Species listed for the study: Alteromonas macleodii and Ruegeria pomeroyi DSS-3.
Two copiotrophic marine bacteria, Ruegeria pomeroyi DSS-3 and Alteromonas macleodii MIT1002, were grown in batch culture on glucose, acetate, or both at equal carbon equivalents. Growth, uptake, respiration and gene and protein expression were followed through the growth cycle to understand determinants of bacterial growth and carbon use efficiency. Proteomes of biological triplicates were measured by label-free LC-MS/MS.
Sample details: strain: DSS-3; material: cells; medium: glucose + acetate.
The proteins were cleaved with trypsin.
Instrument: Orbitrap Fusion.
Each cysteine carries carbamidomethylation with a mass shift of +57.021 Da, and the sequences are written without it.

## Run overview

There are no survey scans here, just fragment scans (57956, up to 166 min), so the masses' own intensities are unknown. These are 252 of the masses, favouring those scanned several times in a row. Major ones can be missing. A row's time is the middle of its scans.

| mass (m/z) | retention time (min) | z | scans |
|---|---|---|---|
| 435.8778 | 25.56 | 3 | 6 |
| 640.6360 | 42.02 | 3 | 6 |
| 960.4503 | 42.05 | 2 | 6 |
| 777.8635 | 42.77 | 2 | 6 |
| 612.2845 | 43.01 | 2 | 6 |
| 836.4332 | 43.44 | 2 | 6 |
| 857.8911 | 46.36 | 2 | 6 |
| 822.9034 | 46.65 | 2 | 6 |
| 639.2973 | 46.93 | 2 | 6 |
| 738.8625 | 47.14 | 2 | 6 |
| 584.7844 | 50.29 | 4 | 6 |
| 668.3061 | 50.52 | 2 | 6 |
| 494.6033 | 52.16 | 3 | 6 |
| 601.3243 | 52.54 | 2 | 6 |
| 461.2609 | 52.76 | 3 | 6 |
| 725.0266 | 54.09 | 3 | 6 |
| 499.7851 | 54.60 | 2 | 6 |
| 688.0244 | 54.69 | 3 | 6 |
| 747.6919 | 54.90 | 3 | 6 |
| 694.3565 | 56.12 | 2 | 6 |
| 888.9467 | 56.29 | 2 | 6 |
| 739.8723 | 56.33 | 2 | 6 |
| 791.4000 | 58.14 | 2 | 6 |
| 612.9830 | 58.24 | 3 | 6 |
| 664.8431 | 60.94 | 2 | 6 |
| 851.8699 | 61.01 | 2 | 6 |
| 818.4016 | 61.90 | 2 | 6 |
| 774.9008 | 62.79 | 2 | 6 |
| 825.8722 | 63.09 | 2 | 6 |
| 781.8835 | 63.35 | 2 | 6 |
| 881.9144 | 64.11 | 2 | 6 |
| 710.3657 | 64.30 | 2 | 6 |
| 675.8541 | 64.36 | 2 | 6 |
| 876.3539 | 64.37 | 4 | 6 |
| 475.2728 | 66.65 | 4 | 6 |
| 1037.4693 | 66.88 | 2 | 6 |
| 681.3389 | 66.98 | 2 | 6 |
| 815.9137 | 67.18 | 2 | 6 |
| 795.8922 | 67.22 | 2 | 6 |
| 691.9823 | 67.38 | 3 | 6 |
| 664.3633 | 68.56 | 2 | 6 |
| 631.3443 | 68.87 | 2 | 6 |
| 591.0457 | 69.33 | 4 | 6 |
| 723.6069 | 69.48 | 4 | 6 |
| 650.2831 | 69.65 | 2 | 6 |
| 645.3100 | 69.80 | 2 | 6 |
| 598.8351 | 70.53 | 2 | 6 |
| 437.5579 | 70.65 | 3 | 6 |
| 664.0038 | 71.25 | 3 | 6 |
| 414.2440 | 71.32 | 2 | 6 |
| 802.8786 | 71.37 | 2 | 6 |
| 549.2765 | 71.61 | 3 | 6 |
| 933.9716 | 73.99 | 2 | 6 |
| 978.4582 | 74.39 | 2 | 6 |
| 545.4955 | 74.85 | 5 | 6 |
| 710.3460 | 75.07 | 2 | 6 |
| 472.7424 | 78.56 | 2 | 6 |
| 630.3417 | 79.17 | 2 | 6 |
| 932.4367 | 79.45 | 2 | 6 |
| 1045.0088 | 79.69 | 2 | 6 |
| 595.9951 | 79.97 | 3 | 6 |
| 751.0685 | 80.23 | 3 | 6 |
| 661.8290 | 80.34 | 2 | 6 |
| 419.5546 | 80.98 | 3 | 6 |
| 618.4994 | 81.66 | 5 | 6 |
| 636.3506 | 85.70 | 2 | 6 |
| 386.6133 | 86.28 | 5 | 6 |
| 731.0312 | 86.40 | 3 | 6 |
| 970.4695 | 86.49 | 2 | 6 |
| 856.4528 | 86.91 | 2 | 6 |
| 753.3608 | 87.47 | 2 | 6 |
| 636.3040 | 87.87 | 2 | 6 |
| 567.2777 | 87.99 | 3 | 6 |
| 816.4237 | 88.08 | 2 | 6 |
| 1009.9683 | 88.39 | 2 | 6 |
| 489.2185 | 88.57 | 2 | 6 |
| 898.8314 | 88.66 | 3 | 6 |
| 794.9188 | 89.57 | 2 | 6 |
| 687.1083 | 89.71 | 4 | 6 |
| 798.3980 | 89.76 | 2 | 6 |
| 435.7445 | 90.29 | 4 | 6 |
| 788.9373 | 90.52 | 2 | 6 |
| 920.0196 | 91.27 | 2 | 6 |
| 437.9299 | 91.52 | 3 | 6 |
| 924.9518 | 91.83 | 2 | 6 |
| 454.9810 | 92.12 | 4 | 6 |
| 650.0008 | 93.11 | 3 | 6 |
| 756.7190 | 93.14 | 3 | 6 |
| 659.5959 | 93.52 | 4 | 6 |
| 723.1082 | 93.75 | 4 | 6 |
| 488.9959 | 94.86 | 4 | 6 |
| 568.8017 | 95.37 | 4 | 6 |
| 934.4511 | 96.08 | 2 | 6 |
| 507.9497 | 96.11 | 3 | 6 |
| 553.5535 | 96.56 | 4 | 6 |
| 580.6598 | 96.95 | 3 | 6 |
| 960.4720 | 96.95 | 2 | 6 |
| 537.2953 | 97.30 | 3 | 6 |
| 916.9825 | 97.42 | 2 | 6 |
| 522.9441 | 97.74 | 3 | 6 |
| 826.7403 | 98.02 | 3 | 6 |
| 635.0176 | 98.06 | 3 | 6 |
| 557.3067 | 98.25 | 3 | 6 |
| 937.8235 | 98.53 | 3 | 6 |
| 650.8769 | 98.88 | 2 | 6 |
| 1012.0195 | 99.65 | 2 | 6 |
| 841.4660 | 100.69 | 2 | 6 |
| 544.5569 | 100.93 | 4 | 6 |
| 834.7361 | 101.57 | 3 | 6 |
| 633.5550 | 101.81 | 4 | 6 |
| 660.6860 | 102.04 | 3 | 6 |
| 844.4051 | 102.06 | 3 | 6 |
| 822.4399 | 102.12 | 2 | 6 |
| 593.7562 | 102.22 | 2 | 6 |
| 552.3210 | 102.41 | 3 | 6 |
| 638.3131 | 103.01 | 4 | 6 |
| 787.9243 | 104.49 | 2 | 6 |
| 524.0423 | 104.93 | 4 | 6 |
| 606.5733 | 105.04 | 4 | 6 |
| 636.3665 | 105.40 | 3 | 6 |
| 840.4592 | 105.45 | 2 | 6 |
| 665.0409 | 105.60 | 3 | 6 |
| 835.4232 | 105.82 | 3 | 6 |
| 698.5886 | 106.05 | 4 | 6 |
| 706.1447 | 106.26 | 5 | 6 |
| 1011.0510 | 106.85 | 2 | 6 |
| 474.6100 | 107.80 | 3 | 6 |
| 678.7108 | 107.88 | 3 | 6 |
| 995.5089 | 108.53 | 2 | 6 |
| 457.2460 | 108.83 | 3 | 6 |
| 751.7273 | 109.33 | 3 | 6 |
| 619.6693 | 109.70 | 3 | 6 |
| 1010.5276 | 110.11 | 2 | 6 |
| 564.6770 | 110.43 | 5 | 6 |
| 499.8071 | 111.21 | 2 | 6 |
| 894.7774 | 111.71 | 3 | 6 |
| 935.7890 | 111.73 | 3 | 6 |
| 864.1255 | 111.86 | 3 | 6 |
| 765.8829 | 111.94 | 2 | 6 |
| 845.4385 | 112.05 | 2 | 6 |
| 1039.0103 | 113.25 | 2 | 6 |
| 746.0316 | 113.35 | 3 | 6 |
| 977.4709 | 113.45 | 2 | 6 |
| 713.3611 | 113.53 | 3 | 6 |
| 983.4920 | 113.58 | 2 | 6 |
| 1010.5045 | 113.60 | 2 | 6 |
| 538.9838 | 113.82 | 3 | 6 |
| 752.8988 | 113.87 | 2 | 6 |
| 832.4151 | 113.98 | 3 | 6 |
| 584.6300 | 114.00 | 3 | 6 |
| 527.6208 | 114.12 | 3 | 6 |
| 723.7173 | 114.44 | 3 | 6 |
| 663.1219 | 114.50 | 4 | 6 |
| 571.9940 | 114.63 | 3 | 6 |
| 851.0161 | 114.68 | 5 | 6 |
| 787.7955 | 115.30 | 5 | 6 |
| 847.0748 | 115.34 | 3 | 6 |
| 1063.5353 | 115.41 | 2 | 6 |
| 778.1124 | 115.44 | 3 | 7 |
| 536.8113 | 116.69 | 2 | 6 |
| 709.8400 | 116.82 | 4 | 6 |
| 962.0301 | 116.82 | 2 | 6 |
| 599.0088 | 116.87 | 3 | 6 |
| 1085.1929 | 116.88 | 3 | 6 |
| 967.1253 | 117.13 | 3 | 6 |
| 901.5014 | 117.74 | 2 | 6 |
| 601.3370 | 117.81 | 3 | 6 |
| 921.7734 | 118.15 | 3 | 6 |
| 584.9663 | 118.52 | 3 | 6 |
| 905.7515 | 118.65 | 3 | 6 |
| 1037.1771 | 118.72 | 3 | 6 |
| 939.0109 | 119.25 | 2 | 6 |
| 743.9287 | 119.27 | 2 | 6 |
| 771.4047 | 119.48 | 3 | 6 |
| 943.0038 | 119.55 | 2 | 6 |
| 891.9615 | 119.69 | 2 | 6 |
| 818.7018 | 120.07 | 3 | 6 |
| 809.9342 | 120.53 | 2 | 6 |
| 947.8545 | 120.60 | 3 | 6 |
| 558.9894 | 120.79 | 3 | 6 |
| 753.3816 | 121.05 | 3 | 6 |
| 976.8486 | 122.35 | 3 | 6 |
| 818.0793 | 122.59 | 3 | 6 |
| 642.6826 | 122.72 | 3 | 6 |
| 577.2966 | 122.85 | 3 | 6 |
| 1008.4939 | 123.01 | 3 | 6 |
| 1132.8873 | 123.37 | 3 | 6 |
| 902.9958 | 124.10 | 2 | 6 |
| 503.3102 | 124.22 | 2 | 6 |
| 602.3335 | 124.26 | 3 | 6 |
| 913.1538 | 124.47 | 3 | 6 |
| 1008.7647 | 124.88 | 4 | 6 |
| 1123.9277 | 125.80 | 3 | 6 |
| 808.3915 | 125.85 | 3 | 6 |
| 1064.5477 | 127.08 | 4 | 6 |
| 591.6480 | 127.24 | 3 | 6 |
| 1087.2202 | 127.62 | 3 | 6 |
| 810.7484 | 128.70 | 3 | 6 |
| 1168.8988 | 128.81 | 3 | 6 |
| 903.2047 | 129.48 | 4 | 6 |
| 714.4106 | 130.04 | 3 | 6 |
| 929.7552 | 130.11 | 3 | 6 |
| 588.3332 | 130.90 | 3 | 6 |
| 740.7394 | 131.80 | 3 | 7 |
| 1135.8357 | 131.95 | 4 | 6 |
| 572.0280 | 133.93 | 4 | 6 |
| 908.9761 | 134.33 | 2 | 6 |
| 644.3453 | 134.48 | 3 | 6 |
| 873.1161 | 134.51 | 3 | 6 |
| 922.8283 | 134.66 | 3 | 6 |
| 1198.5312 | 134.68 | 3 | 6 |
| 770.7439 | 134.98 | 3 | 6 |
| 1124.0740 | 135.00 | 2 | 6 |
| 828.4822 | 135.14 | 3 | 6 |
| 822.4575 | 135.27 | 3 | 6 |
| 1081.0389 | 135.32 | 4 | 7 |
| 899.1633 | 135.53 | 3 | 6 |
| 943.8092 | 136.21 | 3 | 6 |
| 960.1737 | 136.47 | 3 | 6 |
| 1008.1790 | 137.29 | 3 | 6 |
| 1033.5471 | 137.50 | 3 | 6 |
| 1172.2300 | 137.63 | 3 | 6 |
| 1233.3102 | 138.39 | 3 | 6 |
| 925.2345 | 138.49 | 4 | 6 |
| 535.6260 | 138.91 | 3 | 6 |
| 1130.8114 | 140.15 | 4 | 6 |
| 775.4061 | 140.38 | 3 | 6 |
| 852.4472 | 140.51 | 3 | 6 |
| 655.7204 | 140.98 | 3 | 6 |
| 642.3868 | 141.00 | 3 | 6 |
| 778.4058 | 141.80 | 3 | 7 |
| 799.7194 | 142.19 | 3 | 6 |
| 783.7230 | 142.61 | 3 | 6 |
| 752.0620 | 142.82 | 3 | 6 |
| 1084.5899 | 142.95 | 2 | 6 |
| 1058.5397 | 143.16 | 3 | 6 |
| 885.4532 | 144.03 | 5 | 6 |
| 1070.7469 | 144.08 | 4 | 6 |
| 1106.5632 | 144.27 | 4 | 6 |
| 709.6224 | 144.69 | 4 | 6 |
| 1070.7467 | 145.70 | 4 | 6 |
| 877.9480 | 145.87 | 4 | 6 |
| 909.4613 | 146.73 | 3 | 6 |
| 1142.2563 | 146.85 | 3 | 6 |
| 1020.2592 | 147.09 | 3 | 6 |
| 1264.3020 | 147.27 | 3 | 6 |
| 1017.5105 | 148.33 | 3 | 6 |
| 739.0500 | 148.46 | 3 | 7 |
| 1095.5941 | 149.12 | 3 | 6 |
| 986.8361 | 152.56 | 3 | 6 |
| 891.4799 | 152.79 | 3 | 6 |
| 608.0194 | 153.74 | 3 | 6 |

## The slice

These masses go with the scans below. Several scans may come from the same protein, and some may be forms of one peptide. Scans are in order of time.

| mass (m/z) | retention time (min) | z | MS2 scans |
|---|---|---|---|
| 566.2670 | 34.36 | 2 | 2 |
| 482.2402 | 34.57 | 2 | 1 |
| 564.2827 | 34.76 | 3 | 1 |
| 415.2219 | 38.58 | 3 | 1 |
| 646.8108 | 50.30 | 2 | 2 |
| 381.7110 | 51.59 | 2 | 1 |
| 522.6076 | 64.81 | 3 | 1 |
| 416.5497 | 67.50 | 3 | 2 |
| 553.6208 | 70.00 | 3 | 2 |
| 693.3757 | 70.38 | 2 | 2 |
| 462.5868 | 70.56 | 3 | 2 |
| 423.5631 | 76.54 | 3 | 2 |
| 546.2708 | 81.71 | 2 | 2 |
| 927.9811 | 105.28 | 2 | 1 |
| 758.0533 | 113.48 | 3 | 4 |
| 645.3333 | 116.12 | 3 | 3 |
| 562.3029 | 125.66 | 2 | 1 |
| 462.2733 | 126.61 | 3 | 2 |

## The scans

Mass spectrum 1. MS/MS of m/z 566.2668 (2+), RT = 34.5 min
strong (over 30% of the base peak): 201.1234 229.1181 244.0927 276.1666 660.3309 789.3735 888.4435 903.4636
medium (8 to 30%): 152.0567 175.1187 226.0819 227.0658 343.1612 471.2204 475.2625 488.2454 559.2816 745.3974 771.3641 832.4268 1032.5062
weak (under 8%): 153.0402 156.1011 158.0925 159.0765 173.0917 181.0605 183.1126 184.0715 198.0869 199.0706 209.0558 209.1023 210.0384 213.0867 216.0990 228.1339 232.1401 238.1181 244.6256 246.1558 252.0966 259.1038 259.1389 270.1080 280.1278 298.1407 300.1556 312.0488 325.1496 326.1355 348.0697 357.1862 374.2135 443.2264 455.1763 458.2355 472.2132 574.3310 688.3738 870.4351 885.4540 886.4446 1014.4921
Match: DQVETAPDTR [99%]
Source protein: Adenylate/guanylate cyclase (SPO3650, Q5LMB3)
Peak assignments: b2 at 244.0927; y2 at 276.1666; y7 at 789.3735; y8 at 888.4435; y6 at 660.3309; b2-NH3 at 227.0658; y4 at 488.2454; y5 at 559.2816; y1 at 175.1187; b3 at 343.1612; y7-H2O at 771.3641; y4-NH3 at 471.2204; b2-H2O at 226.0819; a2 at 216.0990; internal PD at 213.0867; internal TA at 173.0917; y1-NH3 at 158.0925; y2-NH3 at 259.1389; b4-NH3 at 455.1763; y8-H2O at 870.4351; internal QV at 228.1339; b3-H2O at 325.1496; b3-NH3 at 326.1355
Likely also present: VEASGNVTQAR, charge 2, m/z 566.29; its peaks: b2 at 229.1181; y2 at 246.1558; b3 at 300.1556; y3 at 374.2135; y4 at 475.2625; y5 at 574.3310; y6 at 688.3738; y7 at 745.3974; y8 at 832.4268; y9 at 903.4636; y10 at 1032.5062

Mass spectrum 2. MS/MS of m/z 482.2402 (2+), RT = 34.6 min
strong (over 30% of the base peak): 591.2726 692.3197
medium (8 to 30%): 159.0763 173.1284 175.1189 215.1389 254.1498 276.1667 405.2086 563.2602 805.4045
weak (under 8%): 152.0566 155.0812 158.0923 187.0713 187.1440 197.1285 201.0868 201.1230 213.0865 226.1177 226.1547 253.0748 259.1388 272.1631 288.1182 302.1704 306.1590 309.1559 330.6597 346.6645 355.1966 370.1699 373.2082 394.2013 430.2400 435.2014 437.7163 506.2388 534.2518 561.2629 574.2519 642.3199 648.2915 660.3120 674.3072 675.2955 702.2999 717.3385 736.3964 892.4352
Match: ASITGEETR [99%]
Source protein: L-threonine aldolase, low-specificity, putative (SPO3156, Q5LNP7)
Peak assignments: y6 at 692.3197; y5 at 591.2726; y2 at 276.1667; y7 at 805.4045; y1 at 175.1189; b3-H2O at 254.1498; b2 at 159.0763; internal SI-CO at 173.1284; internal IT at 215.1389; y3 at 405.2086; y4 at 534.2518; internal IT-CO at 187.1440; b4 at 373.2082; y6-H2O at 674.3072; y1-NH3 at 158.0923; y8 at 892.4352; y2-NH3 at 259.1388; internal SI at 201.1230; y8-H2O²⁺ at 437.7163; internal SIT at 302.1704; y6-NH3 at 675.2955; internal GE at 187.0713; y7-H2O²⁺ at 394.2013; internal TGE at 288.1182; b3 at 272.1631; b4-H2O at 355.1966; y6²⁺ at 346.6645; internal IT-H2O at 197.1285; y5-NH3 at 574.2519
Likely also present: ECKPTNGPGAEMR, charge 3, m/z 482.89; its peaks: y2 at 306.1590; y3 at 435.2014; y4 at 506.2388; y5 at 563.2602; y6 at 660.3120; y7 at 717.3385

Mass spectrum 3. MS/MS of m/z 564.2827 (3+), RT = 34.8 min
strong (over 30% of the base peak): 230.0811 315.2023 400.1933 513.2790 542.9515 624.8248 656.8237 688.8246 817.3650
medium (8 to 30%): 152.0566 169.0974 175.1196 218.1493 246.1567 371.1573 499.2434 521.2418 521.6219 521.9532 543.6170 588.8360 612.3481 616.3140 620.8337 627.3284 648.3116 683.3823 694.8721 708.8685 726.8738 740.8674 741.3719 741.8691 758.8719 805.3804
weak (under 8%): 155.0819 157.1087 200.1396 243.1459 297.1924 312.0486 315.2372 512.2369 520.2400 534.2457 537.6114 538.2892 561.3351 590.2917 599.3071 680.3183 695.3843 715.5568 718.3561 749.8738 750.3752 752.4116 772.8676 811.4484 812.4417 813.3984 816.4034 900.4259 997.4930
Match: RQDIVAQM(ox)M(ox)RDPAK [99%]
Source protein: NADH-quinone oxidoreductase subunit J (nuoJ, Q5LPT2)
Peak assignments: y3 at 315.2023; b11²⁺ at 688.8246; precursor-CH4SO³⁺ at 542.9515; b4 at 513.2790; b3 at 400.1933; b5 at 612.3481; y2 at 218.1493; b6 at 683.3823; y13-H2O²⁺ at 758.8719; y3-H2O at 297.1924; b7 at 811.4484; b13²⁺ at 772.8676; y7-CH4SO at 816.4034; y2-H2O at 200.1396

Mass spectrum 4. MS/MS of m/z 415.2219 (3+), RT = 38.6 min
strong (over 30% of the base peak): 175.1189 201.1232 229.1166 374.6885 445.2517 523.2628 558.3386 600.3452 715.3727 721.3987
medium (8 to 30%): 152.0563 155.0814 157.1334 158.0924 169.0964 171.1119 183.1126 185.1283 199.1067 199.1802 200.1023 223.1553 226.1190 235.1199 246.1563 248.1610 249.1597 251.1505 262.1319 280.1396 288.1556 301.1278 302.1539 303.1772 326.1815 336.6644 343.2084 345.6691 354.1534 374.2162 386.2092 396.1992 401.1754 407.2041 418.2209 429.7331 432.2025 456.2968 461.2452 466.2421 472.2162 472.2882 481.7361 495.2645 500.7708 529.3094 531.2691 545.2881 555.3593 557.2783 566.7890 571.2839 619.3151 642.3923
Match: DKAAHYLAQAR [99%]
Source protein: Adenylate/guanylate cyclase (SPO3650, Q5LMB3)
Peak assignments: y4 at 445.2517; y1 at 175.1189; y5 at 558.3386; y6 at 721.3987; b5 at 523.2628; y7²⁺ at 429.7331; internal AAH at 280.1396; a5 at 495.2645; y3 at 374.2162; b2-H2O at 226.1190; y1-NH3 at 158.0924; b5²⁺ at 262.1319; y2 at 246.1563; y9²⁺ at 500.7708
Likely also present: IDAGPTVR, charge 2, m/z 414.73; its peaks: b2 at 229.1166; y4 at 472.2882; y5 at 529.3094; y6 at 600.3452; y7 at 715.3727

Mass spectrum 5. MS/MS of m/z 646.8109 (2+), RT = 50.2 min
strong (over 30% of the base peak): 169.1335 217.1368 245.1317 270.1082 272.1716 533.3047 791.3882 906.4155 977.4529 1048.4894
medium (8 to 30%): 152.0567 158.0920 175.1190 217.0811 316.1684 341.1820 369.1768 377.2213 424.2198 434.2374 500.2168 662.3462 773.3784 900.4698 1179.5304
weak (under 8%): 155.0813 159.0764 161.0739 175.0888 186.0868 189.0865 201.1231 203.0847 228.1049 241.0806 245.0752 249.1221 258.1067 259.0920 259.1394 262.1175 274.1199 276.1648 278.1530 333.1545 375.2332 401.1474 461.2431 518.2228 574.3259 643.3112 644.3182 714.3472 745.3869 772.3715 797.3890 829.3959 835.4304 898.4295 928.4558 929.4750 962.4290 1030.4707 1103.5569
Match: LMAADEEGTVTR [99%]
Source protein: Adenylate/guanylate cyclase (SPO3650, Q5LMB3)
Peak assignments: y10 at 1048.4894; a2 at 217.1368; b2 at 245.1317; y9 at 977.4529; y8 at 906.4155; y5 at 533.3047; y7 at 791.3882; y6 at 662.3462; y1 at 175.1190; b3 at 316.1684; internal DE-CO at 217.0811; y11 at 1179.5304; y1-NH3 at 158.0920; y7-H2O at 773.3784; internal AAD at 258.1067; internal MA at 203.0847; internal EE at 259.0920; internal DE at 245.0752; y2 at 276.1648; internal MA-CO at 175.0888; y3 at 375.2332; internal MAA at 274.1199; y2-NH3 at 259.1394; y10-H2O at 1030.4707; internal EE-H2O at 241.0806; internal GT at 159.0764; internal TV at 201.1231

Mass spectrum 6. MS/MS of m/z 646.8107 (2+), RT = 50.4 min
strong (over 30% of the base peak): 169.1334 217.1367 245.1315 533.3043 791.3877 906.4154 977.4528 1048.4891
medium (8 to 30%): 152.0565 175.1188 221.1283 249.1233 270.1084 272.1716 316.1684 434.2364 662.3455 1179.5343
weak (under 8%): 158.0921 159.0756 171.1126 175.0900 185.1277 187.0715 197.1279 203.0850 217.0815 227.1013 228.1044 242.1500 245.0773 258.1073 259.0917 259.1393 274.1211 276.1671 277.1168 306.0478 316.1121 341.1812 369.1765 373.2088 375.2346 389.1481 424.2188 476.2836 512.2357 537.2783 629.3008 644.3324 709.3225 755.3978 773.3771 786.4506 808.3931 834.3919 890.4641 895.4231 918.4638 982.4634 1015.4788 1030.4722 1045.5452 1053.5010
The same precursor as scan 5 and at about the same time. Recurring here: scan 5's y3, y5, y6, y7, y8, y9, y10 and y11.
Match: LMAADEEGTVTR [99%]
Source protein: Adenylate/guanylate cyclase (SPO3650, Q5LMB3)
Peak assignments: y10 at 1048.4891; a2 at 217.1367; b2 at 245.1315; y9 at 977.4528; y8 at 906.4154; y7 at 791.3877; y5 at 533.3043; y6 at 662.3455; b3 at 316.1684; y1 at 175.1188; y11 at 1179.5343; internal MA at 203.0850; y2 at 276.1671; internal AAD at 258.1073; internal MA-CO at 175.0900; y7-H2O at 773.3771; internal DE at 245.0773; internal MAA at 274.1211; y4 at 476.2836; y3 at 375.2346; internal DE-CO at 217.0815; internal AD at 187.0715; internal GT at 159.0756; y2-NH3 at 259.1393; y1-NH3 at 158.0921; y10-H2O at 1030.4722; y6-H2O at 644.3324; internal EE at 259.0917; internal MAAD at 389.1481; internal ADE at 316.1121

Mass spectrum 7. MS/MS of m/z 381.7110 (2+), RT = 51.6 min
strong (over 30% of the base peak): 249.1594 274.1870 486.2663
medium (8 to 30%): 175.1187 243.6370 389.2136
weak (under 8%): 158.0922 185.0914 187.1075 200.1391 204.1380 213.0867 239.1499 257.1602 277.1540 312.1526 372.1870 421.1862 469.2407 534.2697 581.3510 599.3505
Match: unidentified

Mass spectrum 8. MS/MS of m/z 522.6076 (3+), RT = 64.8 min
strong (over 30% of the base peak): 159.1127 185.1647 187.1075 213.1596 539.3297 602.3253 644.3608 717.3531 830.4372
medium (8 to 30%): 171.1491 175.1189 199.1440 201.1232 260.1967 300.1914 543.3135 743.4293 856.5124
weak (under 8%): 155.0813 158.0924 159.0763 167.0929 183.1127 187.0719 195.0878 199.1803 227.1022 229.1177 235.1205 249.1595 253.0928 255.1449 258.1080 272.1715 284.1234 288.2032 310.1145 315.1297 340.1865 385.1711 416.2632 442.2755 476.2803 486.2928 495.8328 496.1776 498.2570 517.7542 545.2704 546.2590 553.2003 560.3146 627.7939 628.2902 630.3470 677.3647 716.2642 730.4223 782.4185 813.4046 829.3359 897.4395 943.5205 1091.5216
Match: VVIYGHDQDPGLPR [99%]
Source protein: DNA-binding response regulator, LuxR family (SPO1566, Q5LT48)
Peak assignments: y5 at 539.3297; a2 at 171.1491; y1 at 175.1189; b2 at 199.1440; y8 at 897.4395; y2 at 272.1715; y2-NH3 at 255.1449; y9²⁺ at 517.7542; y10²⁺ at 546.2590; y11²⁺ M+1 at 628.2902; y10 at 1091.5216; y1-NH3 at 158.0924; y4 at 442.2755; y11²⁺ at 627.7939; y7 at 782.4185
Likely also present: SVIVTGPELK, charge 2, m/z 521.81; its peaks: b2 at 187.1075; y2 at 260.1967; b3 at 300.1914; y4 at 486.2928; y5 at 543.3135; y6 at 644.3608; y7 at 743.4293; y8 at 856.5124

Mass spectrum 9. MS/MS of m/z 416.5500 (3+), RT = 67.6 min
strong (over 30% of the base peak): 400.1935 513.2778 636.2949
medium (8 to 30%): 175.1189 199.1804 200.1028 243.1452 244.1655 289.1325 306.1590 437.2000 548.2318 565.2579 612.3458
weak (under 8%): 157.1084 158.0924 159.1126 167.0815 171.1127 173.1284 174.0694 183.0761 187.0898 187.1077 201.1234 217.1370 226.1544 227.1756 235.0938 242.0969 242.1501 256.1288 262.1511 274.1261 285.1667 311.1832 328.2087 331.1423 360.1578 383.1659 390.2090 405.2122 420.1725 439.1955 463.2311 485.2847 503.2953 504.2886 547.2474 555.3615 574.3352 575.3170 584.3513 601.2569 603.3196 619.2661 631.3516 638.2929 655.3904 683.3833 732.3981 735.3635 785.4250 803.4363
Against scan 3, the neutral mass is about 443.20 Da lighter. Recurring here: scan 3's b3, b4, b5 and b6.
Match: RQDIVAQMMR [99%]
Source protein: NADH-quinone oxidoreductase subunit J (nuoJ, Q5LPT2)
Peak assignments: b3 at 400.1935; b4 at 513.2778; y5 at 636.2949; y1 at 175.1189; y3 at 437.2000; b5 at 612.3458; y4 at 565.2579; internal AQ at 200.1028; y4-NH3 at 548.2318; y2-NH3 at 289.1325; y2 at 306.1590; a5 at 584.3513; b2 at 285.1667; y6 at 735.3635; y1-NH3 at 158.0924; b3-NH3 at 383.1659; b6 at 683.3833; y3-NH3 at 420.1725; a4 at 485.2847; internal VA at 171.1127; y5-NH3 at 619.2661; y1-H2O at 157.1084; internal AQM at 331.1423; a6 at 655.3904; b8-NH3²⁺ at 463.2311; y4-H2O at 547.2474

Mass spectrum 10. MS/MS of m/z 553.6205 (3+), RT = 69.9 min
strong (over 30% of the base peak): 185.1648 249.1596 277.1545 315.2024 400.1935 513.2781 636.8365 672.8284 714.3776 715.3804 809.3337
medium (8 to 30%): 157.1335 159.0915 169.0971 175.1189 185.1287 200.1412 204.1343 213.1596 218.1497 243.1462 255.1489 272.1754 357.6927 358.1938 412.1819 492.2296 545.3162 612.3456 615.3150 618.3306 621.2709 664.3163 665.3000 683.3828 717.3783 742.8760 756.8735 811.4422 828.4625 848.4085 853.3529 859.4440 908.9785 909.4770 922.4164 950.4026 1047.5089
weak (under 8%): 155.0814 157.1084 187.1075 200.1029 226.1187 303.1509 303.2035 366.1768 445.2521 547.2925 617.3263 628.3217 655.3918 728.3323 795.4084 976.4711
Relative to scan 3, the neutral mass is about 31.99 Da lighter. The peaks in common include that scan's b3, b4, b5, b6, b7, y2 and y3. Moved by the same mass, divided by the ion's charge: that scan's b11²⁺ to 672.8284, b13²⁺ to 756.8735.
Match: RQDIVAQMMRDPAK [99%]
Source protein: NADH-quinone oxidoreductase subunit J (nuoJ, Q5LPT2)
Peak assignments: b11²⁺ at 672.8284; y3 at 315.2024; b3 at 400.1935; b4 at 513.2781; y13-H2O²⁺ at 742.8760; b5 at 612.3456; y2 at 218.1497; b6 at 683.3828; b11-NH3²⁺ at 664.3163; b13²⁺ at 756.8735; b7 at 811.4422; y7 at 848.4085; y2-H2O at 200.1412; b10²⁺ at 615.3150; y9 at 1047.5089; y8 at 976.4711; a6 at 655.3918

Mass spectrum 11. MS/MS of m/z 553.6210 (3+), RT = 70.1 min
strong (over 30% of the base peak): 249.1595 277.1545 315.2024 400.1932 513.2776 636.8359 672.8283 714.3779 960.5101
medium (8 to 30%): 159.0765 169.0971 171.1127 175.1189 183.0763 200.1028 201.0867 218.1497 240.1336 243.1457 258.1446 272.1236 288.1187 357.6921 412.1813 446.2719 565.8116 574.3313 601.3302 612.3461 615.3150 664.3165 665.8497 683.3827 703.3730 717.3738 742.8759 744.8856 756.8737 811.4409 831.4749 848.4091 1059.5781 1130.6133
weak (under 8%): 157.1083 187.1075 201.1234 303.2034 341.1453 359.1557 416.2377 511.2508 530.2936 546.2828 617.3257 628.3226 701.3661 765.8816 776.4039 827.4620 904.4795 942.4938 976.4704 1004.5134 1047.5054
The same precursor as scan 10 and at about the same time. The peaks in common include scan 10's b10²⁺, b11²⁺, b13²⁺, y2, y3, y7, y8 and y9.
Match: RQDIVAQMMRDPAK [99%]
Source protein: NADH-quinone oxidoreductase subunit J (nuoJ, Q5LPT2)
Peak assignments: b11²⁺ at 672.8283; y3 at 315.2024; b3 at 400.1932; b4 at 513.2776; b5 at 612.3461; y13-H2O²⁺ at 742.8759; y2 at 218.1497; b6 at 683.3827; y7 at 848.4091; b11-NH3²⁺ at 664.3165; b13²⁺ at 756.8737; b7 at 811.4409; y6 at 717.3738; b10²⁺ at 615.3150; y9 at 1047.5054; y8 at 976.4704; y2-NH3 at 201.1234
Likely also present: GLSAEAAVEKEQSLAR, charge 3, m/z 553.63; its peaks: b2 at 171.1127; y1 at 175.1189; b3 at 258.1446; y4 at 446.2719; y5 at 574.3313; y6 at 703.3730; y8 at 960.5101; y9 at 1059.5781; y10 at 1130.6133

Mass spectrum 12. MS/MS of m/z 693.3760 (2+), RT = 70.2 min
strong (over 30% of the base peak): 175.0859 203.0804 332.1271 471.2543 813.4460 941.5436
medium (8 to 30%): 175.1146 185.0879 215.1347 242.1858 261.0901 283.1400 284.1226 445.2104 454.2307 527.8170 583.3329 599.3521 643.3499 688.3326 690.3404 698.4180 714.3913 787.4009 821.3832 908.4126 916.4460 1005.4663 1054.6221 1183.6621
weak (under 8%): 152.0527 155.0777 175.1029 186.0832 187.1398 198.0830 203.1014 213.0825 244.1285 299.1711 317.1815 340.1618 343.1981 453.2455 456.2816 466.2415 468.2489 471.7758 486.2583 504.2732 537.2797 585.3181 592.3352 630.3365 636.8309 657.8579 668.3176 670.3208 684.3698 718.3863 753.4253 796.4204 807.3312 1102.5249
Match: AMELKDVKPGQGL [99%]
Source protein: NADH-quinone oxidoreductase subunit J (nuoJ, Q5LPT2)
Peak assignments: y5 at 471.2543; b3 at 332.1271; y8 at 813.4460; y9 at 941.5436; y6 at 599.3521; y7 at 698.4180; internal PGQ at 283.1400; b6 at 688.3326; b7 at 787.4009; y10 at 1054.6221; internal LK at 242.1858; y11-H2O²⁺ at 583.3329; y5-NH3 at 454.2307; internal ME at 261.0901; b4 at 445.2104; y10²⁺ at 527.8170; y11 at 1183.6621; y3-H2O at 299.1711; internal PGQG at 340.1618; y12²⁺ at 657.8579; internal ELKD at 486.2583; internal KDV at 343.1981; y11²⁺ at 592.3352; b6-H2O at 670.3208; y3 at 317.1815; precursor-H2O²⁺ at 684.3698; internal LKDV at 456.2816; internal KD at 244.1285; y8-NH3 at 796.4204

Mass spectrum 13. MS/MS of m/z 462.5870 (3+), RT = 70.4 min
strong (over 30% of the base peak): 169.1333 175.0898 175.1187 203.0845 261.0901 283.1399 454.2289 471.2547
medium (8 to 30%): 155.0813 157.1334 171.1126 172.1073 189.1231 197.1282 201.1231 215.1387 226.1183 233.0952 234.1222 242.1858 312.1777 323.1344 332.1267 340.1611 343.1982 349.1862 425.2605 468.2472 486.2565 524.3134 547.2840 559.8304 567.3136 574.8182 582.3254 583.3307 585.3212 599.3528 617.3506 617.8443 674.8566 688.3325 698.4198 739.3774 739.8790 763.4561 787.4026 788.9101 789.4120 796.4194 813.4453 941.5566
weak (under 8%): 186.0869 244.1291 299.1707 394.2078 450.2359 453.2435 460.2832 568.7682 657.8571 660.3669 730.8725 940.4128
Same neutral mass as scan 12, at another charge and at about the same time. The peaks in common include that scan's b3, b6, b7, y5, y6, y7, y8 and y12²⁺.
Match: AMELKDVKPGQGL [99%]
Source protein: NADH-quinone oxidoreductase subunit J (nuoJ, Q5LPT2)
Peak assignments: a2 at 175.0898; y5 at 471.2547; y5-NH3 at 454.2289; b2 at 203.0845; internal PGQ at 283.1399; y8 at 813.4453; y2 at 189.1231; b3 at 332.1267; y6 at 599.3528; y11-H2O²⁺ at 583.3307; y8-NH3 at 796.4194; y7 at 698.4198; internal PGQG at 340.1611; b6 at 688.3325; y6-NH3 at 582.3254; y2-H2O at 171.1126; internal ELKD at 486.2565; internal KDV at 343.1982; b7 at 787.4026; y3-H2O at 299.1707; y12²⁺ at 657.8571; b7²⁺ at 394.2078

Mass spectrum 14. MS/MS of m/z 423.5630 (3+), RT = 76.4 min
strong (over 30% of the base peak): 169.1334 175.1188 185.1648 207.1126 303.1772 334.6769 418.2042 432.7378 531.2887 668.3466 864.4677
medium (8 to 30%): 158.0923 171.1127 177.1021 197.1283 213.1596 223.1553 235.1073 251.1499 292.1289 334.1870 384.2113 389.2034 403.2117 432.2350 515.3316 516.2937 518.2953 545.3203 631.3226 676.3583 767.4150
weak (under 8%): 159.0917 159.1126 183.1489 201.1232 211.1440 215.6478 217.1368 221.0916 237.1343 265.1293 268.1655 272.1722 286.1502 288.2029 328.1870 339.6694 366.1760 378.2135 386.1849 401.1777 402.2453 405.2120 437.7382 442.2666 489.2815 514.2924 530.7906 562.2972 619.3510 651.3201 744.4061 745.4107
Match: AYGLPVHLDGAR [99%]
Source protein: L-threonine aldolase, low-specificity, putative (SPO3156, Q5LNP7)
Peak assignments: y6²⁺ at 334.6769; a2 at 207.1126; y3 at 303.1772; y6 at 668.3466; y5 at 531.2887; y8²⁺ at 432.7378; y1 at 175.1188; internal PV-CO at 169.1334; y8 at 864.4677; y4 at 418.2042; y7 at 767.4150; b2 at 235.1073; internal PV at 197.1283; internal PVH at 334.1870; y7²⁺ at 384.2113; b3 at 292.1289; internal HL at 251.1499; internal GL at 171.1127; y1-NH3 at 158.0923; internal HL-CO at 223.1553; internal VH at 237.1343; internal GLP at 268.1655; internal YG at 221.0916; internal LP-CO at 183.1489; y6-NH3 at 651.3201; internal HLD at 366.1760; internal PVHLD at 562.2972; y9²⁺ at 489.2815; y3-NH3 at 286.1502; b4 at 405.2120; internal LP at 211.1440; y4-NH3 at 401.1777

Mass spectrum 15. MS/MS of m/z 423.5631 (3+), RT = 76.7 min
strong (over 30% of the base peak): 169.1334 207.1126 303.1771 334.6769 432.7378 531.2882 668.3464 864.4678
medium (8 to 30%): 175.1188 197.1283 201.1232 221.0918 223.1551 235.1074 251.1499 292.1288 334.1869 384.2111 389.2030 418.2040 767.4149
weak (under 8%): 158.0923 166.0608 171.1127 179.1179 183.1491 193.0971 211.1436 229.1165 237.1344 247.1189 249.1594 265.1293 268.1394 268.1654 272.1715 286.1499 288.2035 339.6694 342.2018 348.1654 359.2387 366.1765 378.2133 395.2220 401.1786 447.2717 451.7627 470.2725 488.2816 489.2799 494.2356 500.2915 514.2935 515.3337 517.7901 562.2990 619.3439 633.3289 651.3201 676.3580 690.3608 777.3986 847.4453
Same precursor as scan 14 and at about the same time. The peaks in common include that scan's y5, y6, y6²⁺, y7, y7²⁺, y8, y8²⁺ and y9²⁺.
Match: AYGLPVHLDGAR [99%]
Source protein: L-threonine aldolase, low-specificity, putative (SPO3156, Q5LNP7)
Peak assignments: y6²⁺ at 334.6769; a2 at 207.1126; y6 at 668.3464; y3 at 303.1771; y8²⁺ at 432.7378; y5 at 531.2882; y8 at 864.4678; internal PV-CO at 169.1334; y4 at 418.2040; y1 at 175.1188; y7 at 767.4149; b2 at 235.1074; internal PVH at 334.1869; y7²⁺ at 384.2111; internal HL at 251.1499; internal LD-CO at 201.1232; b3 at 292.1288; internal PV at 197.1283; internal HL-CO at 223.1551; internal YG at 221.0918; internal VH at 237.1344; internal GLP at 268.1654; y1-NH3 at 158.0923; internal GL at 171.1127; internal HLD at 366.1765; internal LD at 229.1165; y9²⁺ at 489.2799; y4-NH3 at 401.1786; y10²⁺ at 517.7901; y6-NH3 at 651.3201; internal PVHLD at 562.2990; y3-NH3 at 286.1499; internal LPVH at 447.2717; y8-NH3 at 847.4453; internal YG-CO at 193.0971; internal LP-CO at 183.1491; internal LP at 211.1436

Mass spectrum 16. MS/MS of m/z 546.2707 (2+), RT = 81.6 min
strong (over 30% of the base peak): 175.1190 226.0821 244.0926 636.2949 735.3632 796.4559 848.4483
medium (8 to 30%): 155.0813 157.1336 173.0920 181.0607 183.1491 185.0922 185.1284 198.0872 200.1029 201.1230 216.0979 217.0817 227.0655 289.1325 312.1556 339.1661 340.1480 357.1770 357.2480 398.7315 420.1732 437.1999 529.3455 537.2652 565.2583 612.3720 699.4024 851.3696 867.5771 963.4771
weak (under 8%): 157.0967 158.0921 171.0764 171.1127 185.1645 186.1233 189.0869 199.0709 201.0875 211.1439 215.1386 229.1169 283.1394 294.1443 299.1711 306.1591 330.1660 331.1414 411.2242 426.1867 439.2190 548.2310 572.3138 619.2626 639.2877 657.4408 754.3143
Compared with scan 9, the neutral mass is about 156.10 Da lighter. Shared peaks include that scan's y1, y2, y3, y4, y5 and y6. Shifted by that mass: that scan's b3 to 244.0926 (b2 here), b4 to 357.1770 (b3 here).
Match: QDIVAQMMR [99%]
Source protein: NADH-quinone oxidoreductase subunit J (nuoJ, Q5LPT2)
Peak assignments: y5 at 636.2949; y6 at 735.3632; b2-H2O at 226.0821; y1 at 175.1190; b2 at 244.0926; y7 at 848.4483; y4 at 565.2583; precursor-H2O²⁺ at 537.2652; b3-H2O at 339.1661; y3 at 437.1999; b3 at 357.1770; b2-NH3 at 227.0655; internal AQ at 200.1029; y8 at 963.4771; b3-NH3 at 340.1480; y2-NH3 at 289.1325; a2 at 216.0979; internal DI-CO at 201.1230; y3-NH3 at 420.1732; y2 at 306.1591; internal VAQ at 299.1711; y1-NH3 at 158.0921; b4-NH3 at 439.2190; y4-NH3 at 548.2310; internal DI at 229.1169; internal AQM at 331.1414; y5-NH3 at 619.2626; internal VA at 171.1127
Likely also present: TDIAQPLTTADGKPLKGALLR, charge 4, m/z 545.57; its peaks: b2 at 217.0817; b3 at 330.1660; y5 at 529.3455; y6 at 657.4408; y8 at 867.5771

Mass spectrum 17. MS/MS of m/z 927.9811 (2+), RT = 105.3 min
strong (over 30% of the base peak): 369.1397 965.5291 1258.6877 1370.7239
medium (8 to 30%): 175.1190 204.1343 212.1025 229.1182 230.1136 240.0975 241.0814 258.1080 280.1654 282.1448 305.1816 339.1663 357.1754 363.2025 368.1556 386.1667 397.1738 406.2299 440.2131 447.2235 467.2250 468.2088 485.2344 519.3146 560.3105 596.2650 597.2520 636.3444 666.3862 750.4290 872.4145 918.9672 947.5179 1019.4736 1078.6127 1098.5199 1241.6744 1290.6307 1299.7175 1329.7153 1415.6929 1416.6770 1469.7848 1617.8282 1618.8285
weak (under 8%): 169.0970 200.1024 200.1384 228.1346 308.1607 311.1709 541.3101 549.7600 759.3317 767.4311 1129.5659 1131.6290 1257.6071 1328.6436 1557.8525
Match: QEQVEYLPTTFITGTK [99%]
Source protein: Glutamate/aspartate ABC transporter, periplasmic substrate-binding protein (gltI, Q5LQ38)
Peak assignments: y9 at 965.5291; b3-NH3 at 369.1397; y12 at 1370.7239; b3 at 386.1667; y11 at 1241.6744; b2 at 258.1080; b4-NH3 at 468.2088; y10 at 1078.6127; y4 at 406.2299; b3-H2O at 368.1556; b2-H2O at 240.0975; b2-NH3 at 241.0814; b5-NH3 at 597.2520; y13 at 1469.7848; precursor-H2O²⁺ at 918.9672; internal VE at 229.1182; b7-H2O at 872.4145; y5 at 519.3146; internal EQV at 357.1754; b4-H2O at 467.2250; y9-H2O at 947.5179; b5-H2O at 596.2650; b4 at 485.2344; internal PTTF at 447.2235; y6 at 666.3862; internal PTTFI at 560.3105; a2 at 230.1136; internal EQV-H2O at 339.1663; y3 at 305.1816; y7 at 767.4311; b6-H2O at 759.3317; internal QV-CO at 200.1384; internal QV at 228.1346

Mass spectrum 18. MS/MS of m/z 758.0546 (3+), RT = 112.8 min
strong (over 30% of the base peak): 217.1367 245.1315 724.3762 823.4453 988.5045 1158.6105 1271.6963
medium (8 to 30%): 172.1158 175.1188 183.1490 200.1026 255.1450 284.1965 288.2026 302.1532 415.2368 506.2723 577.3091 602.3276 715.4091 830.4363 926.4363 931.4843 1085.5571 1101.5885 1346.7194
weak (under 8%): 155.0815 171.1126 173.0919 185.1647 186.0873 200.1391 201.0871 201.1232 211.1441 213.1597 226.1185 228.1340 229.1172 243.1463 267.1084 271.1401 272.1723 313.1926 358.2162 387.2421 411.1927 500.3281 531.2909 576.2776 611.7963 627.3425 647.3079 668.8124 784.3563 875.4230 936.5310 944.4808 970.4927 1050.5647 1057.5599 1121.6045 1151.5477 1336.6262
Match: AAGAEFLHEPQANIVFASFPR [99%]
Source protein: L-threonine aldolase, low-specificity, putative (SPO3156, Q5LNP7)
Peak assignments: y6 at 724.3762; y7 at 823.4453; y1 at 175.1188; y5 at 577.3091; b3 at 200.1026; y12 at 1346.7194; y2-NH3 at 255.1450; b9 at 926.4363; y4 at 506.2723; y9 at 1050.5647; b13 at 1336.6262; y8 at 936.5310; b11²⁺ at 576.2776; y2 at 272.1723; b13²⁺ at 668.8124; a4 at 243.1463; b12²⁺ at 611.7963; b4 at 271.1401; b11 at 1151.5477; y10 at 1121.6045

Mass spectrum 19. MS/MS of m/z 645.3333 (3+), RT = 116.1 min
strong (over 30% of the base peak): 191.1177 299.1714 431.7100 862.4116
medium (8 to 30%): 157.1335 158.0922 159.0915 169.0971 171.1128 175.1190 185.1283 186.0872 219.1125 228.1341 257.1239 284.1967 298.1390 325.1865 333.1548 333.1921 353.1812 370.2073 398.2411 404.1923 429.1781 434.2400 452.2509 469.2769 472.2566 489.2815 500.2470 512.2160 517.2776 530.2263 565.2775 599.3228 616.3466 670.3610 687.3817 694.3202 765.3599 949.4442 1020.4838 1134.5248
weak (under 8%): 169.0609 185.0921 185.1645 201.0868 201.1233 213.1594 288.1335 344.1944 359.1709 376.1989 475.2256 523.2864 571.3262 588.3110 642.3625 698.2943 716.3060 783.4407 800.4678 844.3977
Match: FANALVALNASPAEMTWK [99%]
Source protein: L-threonine aldolase, low-specificity, putative (SPO3156, Q5LNP7)
Peak assignments: y7 at 862.4116; y7²⁺ at 431.7100; internal NAL at 299.1714; a2 at 191.1177; y8 at 949.4442; internal PAE at 298.1390; internal AN at 186.0872; y3 at 434.2400; b3 at 333.1548; b2 at 219.1125; y6 at 765.3599; b4 at 404.1923; b7 at 687.3817; y2 at 333.1921; internal LN at 228.1341; b5 at 517.2776; y5 at 694.3202; b7-NH3 at 670.3610; y4 at 565.2775; b6 at 616.3466; internal AL at 185.1283; y9 at 1020.4838; b6-NH3 at 599.3228; internal AL-CO at 157.1335; internal ANAL at 370.2073; internal PAEM at 429.1781; internal PA at 169.0971; imm(W) at 159.0915; internal AN-CO at 158.0922; y10 at 1134.5248; internal ANA at 257.1239; internal ALV at 284.1967; internal PAEMT at 530.2263; internal NALV at 398.2411; a5 at 489.2815; internal VA at 171.1128; b5-NH3 at 500.2470; b8 at 800.4678; internal LV-CO at 185.1645; y7-H2O at 844.3977; b8-NH3 at 783.4407; internal TW at 288.1335; y8²⁺ at 475.2256; internal LV at 213.1594; internal SP at 185.0921; a4 at 376.1989; internal PAEMTW at 716.3060; internal AE at 201.0868

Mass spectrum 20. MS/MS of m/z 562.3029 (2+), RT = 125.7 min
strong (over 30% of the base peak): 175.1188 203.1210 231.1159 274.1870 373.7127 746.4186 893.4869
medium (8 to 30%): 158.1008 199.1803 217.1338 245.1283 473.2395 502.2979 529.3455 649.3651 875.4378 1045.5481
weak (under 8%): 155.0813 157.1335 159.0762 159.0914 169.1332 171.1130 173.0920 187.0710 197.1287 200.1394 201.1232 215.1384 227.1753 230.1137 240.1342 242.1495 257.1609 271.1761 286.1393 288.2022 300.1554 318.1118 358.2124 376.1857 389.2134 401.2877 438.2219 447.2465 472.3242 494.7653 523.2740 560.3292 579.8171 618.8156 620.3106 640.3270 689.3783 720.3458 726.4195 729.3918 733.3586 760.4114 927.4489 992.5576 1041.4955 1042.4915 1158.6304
Match: MVFPFLDVR [99%]
Source protein: DNA-binding response regulator, LuxR family (SPO1566, Q5LT48)
Peak assignments: a2 at 203.1210; y2 at 274.1870; y6 at 746.4186; b2 at 231.1159; y7 at 893.4869; y1 at 175.1188; y6²⁺ at 373.7127; y5 at 649.3651; internal FP-CO at 217.1338; internal FP at 245.1283; internal PFLD at 473.2395; y4 at 502.2979; y3 at 389.2134; y8 at 992.5576; y7²⁺ at 447.2465; y6-NH3 at 729.3918; y2-NH3 at 257.1609; internal FLD at 376.1857; internal PFL at 358.2124

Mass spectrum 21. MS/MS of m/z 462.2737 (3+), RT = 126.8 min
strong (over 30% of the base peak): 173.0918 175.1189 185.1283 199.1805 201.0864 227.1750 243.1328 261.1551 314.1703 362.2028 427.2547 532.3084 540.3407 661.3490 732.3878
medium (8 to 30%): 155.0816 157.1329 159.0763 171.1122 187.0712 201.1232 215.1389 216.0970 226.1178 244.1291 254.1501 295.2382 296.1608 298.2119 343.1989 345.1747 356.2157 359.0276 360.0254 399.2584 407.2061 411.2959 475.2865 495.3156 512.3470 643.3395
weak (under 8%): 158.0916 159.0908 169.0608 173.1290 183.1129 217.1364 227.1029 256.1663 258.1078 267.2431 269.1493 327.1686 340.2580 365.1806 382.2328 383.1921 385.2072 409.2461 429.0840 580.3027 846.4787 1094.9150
Match: LLLEALAEGLTNK [99%]
Source protein: DNA-binding response regulator, LuxR family (SPO1566, Q5LT48)
Peak assignments: y5 at 532.3084; internal LEA at 314.1703; a2 at 199.1805; y3 at 362.2028; y2 at 261.1551; b2 at 227.1750; internal LLEA at 427.2547; internal EA at 201.0864; y6 at 661.3490; y7 at 732.3878; internal LE at 243.1328; b5 at 540.3407; internal AL at 185.1283; y3-NH3²⁺ at 173.0918; internal LT at 215.1389; y6-H2O at 643.3395; internal AL-CO at 157.1329; internal LLE at 356.2157; internal GL at 171.1122; a5 at 512.3470; y4 at 475.2865; y3-NH3 at 345.1747; internal TN at 216.0970; internal EG at 187.0712; y2-NH3 at 244.1291; internal LEA-H2O at 296.1608; internal EG-CO at 159.0763; internal EALA at 385.2072; internal AEG at 258.1078; b3 at 340.2580; internal ALA at 256.1663; internal EG-H2O at 169.0608

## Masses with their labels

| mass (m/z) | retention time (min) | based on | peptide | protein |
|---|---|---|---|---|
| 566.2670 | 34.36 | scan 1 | DQVETAPDTR | Adenylate/guanylate cyclase (Q5LMB3) |
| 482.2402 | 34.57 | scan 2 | ASITGEETR | L-threonine aldolase, low-specificity, putative (Q5LNP7) |
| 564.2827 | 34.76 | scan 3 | RQDIVAQM(ox)M(ox)RDPAK | nuoJ |
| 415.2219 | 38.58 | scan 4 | DKAAHYLAQAR | Adenylate/guanylate cyclase (Q5LMB3) |
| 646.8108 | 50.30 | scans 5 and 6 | LMAADEEGTVTR | Adenylate/guanylate cyclase (Q5LMB3) |
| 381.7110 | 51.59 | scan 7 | unknown | - |
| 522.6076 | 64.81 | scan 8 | VVIYGHDQDPGLPR | DNA-binding response regulator, LuxR family (Q5LT48) |
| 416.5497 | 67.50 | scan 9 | RQDIVAQMMR | nuoJ |
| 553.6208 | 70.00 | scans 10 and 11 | RQDIVAQMMRDPAK | nuoJ |
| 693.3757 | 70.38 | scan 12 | AMELKDVKPGQGL | nuoJ |
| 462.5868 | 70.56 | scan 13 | AMELKDVKPGQGL | nuoJ |
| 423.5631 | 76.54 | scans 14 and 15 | AYGLPVHLDGAR | L-threonine aldolase, low-specificity, putative (Q5LNP7) |
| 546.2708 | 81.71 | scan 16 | QDIVAQMMR | nuoJ |
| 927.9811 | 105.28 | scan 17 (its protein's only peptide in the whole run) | QEQVEYLPTTFITGTK | gltI (rests on one peptide) |
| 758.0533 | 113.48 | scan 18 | AAGAEFLHEPQANIVFASFPR | L-threonine aldolase, low-specificity, putative (Q5LNP7) |
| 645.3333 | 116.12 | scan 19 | FANALVALNASPAEMTWK | L-threonine aldolase, low-specificity, putative (Q5LNP7) |
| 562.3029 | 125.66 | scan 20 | MVFPFLDVR | DNA-binding response regulator, LuxR family (Q5LT48) |
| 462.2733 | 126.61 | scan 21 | LLLEALAEGLTNK | DNA-binding response regulator, LuxR family (Q5LT48) |

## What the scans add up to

- Scans 1, 4, 5 and 6: 3 peptides of Adenylate/guanylate cyclase (SPO3650, Q5LMB3). These scans cover residues 19-30, 82-91 and 538-548 of its 590 residues.
- Scans 2, 14, 15, 18 and 19: 4 peptides of L-threonine aldolase, low-specificity, putative (SPO3156, Q5LNP7). These scans cover residues 119-127, 163-192 and 274-294 of its 345 residues.
- Scans 3, 9, 10, 11, 12, 13 and 16: 4 peptides of NADH-quinone oxidoreductase subunit J (nuoJ, Q5LPT2). These scans cover residues 174-200 of its 200 residues.
- Scans 8, 20 and 21: 3 peptides of DNA-binding response regulator, LuxR family (SPO1566, Q5LT48). These scans cover residues 80-93, 125-133 and 149-161 of its 204 residues.